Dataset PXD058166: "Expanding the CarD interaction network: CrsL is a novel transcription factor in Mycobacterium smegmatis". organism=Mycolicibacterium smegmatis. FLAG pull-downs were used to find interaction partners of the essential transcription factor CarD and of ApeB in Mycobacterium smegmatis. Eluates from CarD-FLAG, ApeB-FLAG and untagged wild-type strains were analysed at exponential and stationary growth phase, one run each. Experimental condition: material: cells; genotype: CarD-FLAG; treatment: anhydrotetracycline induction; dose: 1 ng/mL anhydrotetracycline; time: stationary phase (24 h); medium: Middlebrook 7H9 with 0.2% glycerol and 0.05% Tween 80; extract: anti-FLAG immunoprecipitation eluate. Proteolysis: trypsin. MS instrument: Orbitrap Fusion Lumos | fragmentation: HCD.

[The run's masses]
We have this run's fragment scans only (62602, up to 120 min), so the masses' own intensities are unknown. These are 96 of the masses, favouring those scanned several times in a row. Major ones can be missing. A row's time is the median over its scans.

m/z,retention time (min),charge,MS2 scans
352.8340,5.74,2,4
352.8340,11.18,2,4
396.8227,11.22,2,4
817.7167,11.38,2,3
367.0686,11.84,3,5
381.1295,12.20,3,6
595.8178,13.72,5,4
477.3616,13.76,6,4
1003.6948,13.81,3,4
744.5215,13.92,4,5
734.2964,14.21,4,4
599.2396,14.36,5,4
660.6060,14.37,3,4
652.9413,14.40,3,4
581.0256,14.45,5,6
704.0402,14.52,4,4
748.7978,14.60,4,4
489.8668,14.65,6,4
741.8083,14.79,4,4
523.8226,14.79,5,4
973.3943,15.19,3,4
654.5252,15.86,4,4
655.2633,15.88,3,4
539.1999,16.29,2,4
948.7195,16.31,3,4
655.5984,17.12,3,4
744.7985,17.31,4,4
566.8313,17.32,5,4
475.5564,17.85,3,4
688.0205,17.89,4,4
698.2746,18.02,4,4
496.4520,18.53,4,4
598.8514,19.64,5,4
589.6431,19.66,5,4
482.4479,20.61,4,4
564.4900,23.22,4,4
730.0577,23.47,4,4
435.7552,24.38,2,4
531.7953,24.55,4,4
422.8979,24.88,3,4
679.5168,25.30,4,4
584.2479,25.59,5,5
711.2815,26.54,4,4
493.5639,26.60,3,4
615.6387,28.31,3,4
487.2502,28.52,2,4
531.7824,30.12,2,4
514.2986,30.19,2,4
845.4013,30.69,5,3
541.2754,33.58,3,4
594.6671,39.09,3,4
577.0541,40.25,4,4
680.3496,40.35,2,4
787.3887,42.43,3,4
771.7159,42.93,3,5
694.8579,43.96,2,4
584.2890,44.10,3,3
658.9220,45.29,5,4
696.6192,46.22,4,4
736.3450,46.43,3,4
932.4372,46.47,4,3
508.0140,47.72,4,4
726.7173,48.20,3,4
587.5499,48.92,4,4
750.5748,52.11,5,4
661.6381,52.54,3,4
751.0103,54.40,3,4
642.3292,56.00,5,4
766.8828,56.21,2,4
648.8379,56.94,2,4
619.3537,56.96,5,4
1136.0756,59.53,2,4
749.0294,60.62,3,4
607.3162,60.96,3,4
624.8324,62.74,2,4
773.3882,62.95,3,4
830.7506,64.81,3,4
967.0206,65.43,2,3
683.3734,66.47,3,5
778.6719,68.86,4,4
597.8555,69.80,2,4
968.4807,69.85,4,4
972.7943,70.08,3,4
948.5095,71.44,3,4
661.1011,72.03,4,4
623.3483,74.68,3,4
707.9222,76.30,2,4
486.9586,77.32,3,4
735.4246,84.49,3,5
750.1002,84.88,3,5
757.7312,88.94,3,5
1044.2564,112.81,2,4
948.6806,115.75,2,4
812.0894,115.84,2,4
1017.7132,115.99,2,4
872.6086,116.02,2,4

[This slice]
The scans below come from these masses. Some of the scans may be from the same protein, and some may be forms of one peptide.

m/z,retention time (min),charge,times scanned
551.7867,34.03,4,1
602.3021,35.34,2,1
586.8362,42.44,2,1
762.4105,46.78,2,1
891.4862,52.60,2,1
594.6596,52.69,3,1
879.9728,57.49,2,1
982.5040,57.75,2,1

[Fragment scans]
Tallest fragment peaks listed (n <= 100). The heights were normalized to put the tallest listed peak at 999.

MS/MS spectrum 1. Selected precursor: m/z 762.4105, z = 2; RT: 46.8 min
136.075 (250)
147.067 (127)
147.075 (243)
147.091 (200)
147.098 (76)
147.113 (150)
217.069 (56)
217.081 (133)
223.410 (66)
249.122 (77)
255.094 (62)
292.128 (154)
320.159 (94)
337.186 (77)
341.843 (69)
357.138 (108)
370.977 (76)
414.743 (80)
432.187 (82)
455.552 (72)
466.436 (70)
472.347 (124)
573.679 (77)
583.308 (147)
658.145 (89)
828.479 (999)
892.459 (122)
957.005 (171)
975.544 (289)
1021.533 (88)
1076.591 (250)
Sequence: VGYQTFPSGDLIVK - 90%
Peak annotations:
| m/z | ion |
|---|---|
| 828.479 | y(8) |
| 975.544 | y(9) |
| 136.075 | immonium Y |
| 1076.591 | y(10) |
| 292.128 | int. YQ |
| 147.113 | y(1) |
| 583.308 | int. PSGDLI |
| 472.347 | y(4) |
| 357.138 | int. PSGD |
| 320.159 | b(3) |
| 414.743 | y(8)^2+ |
| 249.122 | int. TF |

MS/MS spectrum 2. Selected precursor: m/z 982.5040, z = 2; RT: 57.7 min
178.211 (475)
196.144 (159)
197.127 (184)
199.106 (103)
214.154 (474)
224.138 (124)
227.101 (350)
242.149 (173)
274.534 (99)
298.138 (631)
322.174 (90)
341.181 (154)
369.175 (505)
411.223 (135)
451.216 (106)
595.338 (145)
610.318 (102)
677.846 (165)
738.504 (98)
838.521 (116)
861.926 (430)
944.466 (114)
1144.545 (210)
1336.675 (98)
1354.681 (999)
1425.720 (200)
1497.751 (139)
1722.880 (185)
Sequence: QIPEAAPLGTFEDAIYTK - 90%
Peak annotations:
| m/z | ion |
|---|---|
| 1354.681 | y(12) |
| 298.138 | int. PEA |
| 369.175 | int. PEAA |
| 214.154 | a(2) |
| 861.926 | y(16)^2+ |
| 227.101 | int. PE |
| 1144.545 | y(10) |
| 1425.720 | y(13) |
| 242.149 | b(2) |
| 677.846 | y(12)^2+ |
| 595.338 | y(5) |
| 411.223 | y(3) |
| 224.138 | b(2)-H2O |
| 451.216 | b(4)-NH3 |
| 199.106 | int. PE-CO |
| 610.318 | b(6) |
| 1336.675 | y(12)-H2O |
| 322.174 | b(3)-NH3 |

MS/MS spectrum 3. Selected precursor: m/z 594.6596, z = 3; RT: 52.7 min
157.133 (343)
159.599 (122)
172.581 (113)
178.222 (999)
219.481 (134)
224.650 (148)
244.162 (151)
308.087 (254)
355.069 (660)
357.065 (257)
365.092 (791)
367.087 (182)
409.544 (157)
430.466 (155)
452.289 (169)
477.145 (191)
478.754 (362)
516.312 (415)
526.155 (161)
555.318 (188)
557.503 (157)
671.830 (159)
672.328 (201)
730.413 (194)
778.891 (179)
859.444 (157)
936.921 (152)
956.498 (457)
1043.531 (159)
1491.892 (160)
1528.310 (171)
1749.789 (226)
Sequence: AIAAEIGLSPEDVAGQLK - 90%
Peak annotations:
| m/z | ion |
|---|---|
| 956.498 | y(9) |
| 516.312 | y(5) |
| 478.754 | y(9)^2+ |
| 157.133 | a(2) |
| 730.413 | y(7) |
| 1043.531 | y(10) |
| 859.444 | y(8) |

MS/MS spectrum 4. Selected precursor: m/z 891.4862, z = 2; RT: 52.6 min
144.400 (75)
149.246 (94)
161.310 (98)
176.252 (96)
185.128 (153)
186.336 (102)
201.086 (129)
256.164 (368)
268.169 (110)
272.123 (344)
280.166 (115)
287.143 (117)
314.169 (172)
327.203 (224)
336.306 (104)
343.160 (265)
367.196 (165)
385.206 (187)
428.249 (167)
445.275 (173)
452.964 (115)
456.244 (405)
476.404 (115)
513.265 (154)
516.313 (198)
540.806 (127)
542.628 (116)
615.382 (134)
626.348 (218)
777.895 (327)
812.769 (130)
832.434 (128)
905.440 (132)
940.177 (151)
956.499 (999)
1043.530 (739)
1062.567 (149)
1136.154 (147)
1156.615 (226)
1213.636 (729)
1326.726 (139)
The same neutral mass as scan 3, at another charge and at about the same time. Recurring here: that scan's y(5), y(9) and y(10).
Sequence: AIAAEIGLSPEDVAGQLK - 99%
Peak annotations:
| m/z | ion |
|---|---|
| 956.499 | y(9) |
| 1043.530 | y(10) |
| 1213.636 | y(12) |
| 456.244 | b(5) |
| 256.164 | b(3) |
| 272.123 | int. AAE |
| 343.160 | int. DVAG |
| 1156.615 | y(11) |
| 327.203 | b(4) |
| 626.348 | b(7) |
| 516.313 | y(5) |
| 385.206 | int. IAAE |
| 445.275 | y(4) |
| 314.169 | int. AEI |
| 428.249 | y(4)-NH3 |
| 513.265 | y(10)-H2O^2+ |
| 185.128 | b(2) |
| 1326.726 | y(13) |
| 615.382 | y(6) |
| 201.086 | int. AE |

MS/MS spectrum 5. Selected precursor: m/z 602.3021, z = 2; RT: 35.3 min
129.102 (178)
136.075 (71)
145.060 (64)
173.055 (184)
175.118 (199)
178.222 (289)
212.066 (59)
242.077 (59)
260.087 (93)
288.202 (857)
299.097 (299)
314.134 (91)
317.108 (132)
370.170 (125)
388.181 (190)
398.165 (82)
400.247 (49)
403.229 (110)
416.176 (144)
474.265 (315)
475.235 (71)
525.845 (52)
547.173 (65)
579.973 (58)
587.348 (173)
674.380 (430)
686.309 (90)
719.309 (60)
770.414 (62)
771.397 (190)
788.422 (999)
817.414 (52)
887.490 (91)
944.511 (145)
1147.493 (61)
Sequence: DGSGVNSIADLR - 99%
Peak annotations:
| m/z | ion |
|---|---|
| 788.422 | y(7) |
| 288.202 | y(2) |
| 674.380 | y(6) |
| 474.265 | y(4) |
| 299.097 | b(4)-H2O |
| 175.118 | y(1) |
| 771.397 | y(7)-NH3 |
| 388.181 | a(5) |
| 173.055 | b(2) |
| 587.348 | y(5) |
| 944.511 | y(9) |
| 416.176 | b(5) |
| 317.108 | b(4) |
| 403.229 | y(3) |
| 260.087 | b(3) |
| 887.490 | y(8) |
| 398.165 | b(5)-H2O |
| 145.060 | a(2) |
| 770.414 | y(7)-H2O |
| 242.077 | b(3)-H2O |

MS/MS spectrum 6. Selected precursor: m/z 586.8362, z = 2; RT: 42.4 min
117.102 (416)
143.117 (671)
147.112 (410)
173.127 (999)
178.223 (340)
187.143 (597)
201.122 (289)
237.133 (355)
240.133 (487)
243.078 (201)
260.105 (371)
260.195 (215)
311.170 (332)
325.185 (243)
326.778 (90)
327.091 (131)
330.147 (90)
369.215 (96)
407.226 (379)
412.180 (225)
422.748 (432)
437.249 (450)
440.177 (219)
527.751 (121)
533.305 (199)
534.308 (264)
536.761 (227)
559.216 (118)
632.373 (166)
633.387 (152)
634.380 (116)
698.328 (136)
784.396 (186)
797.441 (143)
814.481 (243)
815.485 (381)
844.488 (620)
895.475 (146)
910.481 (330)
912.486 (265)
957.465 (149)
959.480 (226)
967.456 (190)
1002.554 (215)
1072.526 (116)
Sequence: GLSAPLNIPYK - 90%
Peak annotations:
| m/z | ion |
|---|---|
| 143.117 | a(2) |
| 844.488 | y(7) |
| 240.133 | b(3)-H2O |
| 422.748 | y(7)^2+ |
| 147.112 | y(1) |
| 407.226 | y(3) |
| 311.170 | b(4)-H2O |
| 325.185 | int. PLN |
| 1002.554 | y(9) |

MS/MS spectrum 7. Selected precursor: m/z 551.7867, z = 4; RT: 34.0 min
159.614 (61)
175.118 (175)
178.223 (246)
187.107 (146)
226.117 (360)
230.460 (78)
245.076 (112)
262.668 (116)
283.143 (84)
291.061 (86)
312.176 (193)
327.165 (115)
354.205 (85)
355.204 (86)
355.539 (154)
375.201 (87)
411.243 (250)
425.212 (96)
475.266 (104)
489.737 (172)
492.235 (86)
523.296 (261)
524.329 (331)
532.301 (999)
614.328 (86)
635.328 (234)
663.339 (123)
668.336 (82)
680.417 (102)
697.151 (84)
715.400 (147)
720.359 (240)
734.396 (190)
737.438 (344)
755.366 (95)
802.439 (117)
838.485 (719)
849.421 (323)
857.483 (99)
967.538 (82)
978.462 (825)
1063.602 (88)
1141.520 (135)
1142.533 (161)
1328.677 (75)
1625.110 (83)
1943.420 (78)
Sequence: YFRPAVDEYPQTGGVLVHR - 99%
Peak annotations:
| m/z | ion |
|---|---|
| 532.301 | y(10)^2+ |
| 978.462 | b(8) |
| 838.485 | y(8) |
| 226.117 | int. PQ |
| 737.438 | y(7) |
| 524.329 | y(4) |
| 849.421 | b(7) |
| 523.296 | y(10)-H2O^2+ |
| 411.243 | y(3) |
| 635.328 | b(5) |
| 312.176 | y(2) |
| 734.396 | b(6) |
| 175.118 | y(1) |
| 489.737 | b(8)^2+ |
| 1142.533 | b(9) iso1 |
| 1141.520 | b(9) |
| 262.668 | y(4)^2+ |
| 327.165 | int. PQT |
| 245.076 | int. DE |
| 475.266 | y(9)-NH3^2+ |
| 680.417 | y(6) |
| 425.212 | b(7)^2+ |
| 1063.602 | y(10) |
| 355.204 | y(10)^3+ |
| 283.143 | a(2) |

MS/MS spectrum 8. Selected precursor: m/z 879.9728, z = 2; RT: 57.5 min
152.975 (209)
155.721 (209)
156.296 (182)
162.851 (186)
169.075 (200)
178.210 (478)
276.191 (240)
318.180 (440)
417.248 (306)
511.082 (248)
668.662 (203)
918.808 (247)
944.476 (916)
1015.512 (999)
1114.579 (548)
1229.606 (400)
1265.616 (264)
Sequence: VAFVLDVAGDNEALVAR - 90%
Peak annotations:
| m/z | ion |
|---|---|
| 1015.512 | y(10) |
| 944.476 | y(9) |
| 1114.579 | y(11) |
| 318.180 | b(3) |
| 1229.606 | y(12) |
| 417.248 | b(4) |

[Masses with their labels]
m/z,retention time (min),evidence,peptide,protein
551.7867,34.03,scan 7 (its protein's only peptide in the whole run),YFRPAVDEYPQTGGVLVHR,Glucose-6-phosphate 1-dehydrogenase (I7GFI3) (rests on one peptide)
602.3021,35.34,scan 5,DGSGVNSIADLR,"Extracellular solute-binding protein, family protein 3 (A0QNP2)"
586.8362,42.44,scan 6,GLSAPLNIPYK,"Extracellular solute-binding protein, family protein 3 (A0QNP2)"
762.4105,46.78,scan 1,VGYQTFPSGDLIVK,"Extracellular solute-binding protein, family protein 3 (A0QNP2)"
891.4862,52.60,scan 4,AIAAEIGLSPEDVAGQLK,"Extracellular solute-binding protein, family protein 3 (A0QNP2)"
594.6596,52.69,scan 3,AIAAEIGLSPEDVAGQLK,"Extracellular solute-binding protein, family protein 3 (A0QNP2)"
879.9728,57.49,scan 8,VAFVLDVAGDNEALVAR,"Extracellular solute-binding protein, family protein 3 (A0QNP2)"
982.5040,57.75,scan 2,QIPEAAPLGTFEDAIYTK,"Extracellular solute-binding protein, family protein 3 (A0QNP2)"

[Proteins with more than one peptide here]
- Scans 1, 2, 3, 4, 5, 6 and 8: 6 peptides of Extracellular solute-binding protein, family protein 3 (MSMEG_0114, A0QNP2). These scans cover residues 36-49, 96-135, 259-276 and 317-334 of its 342 residues.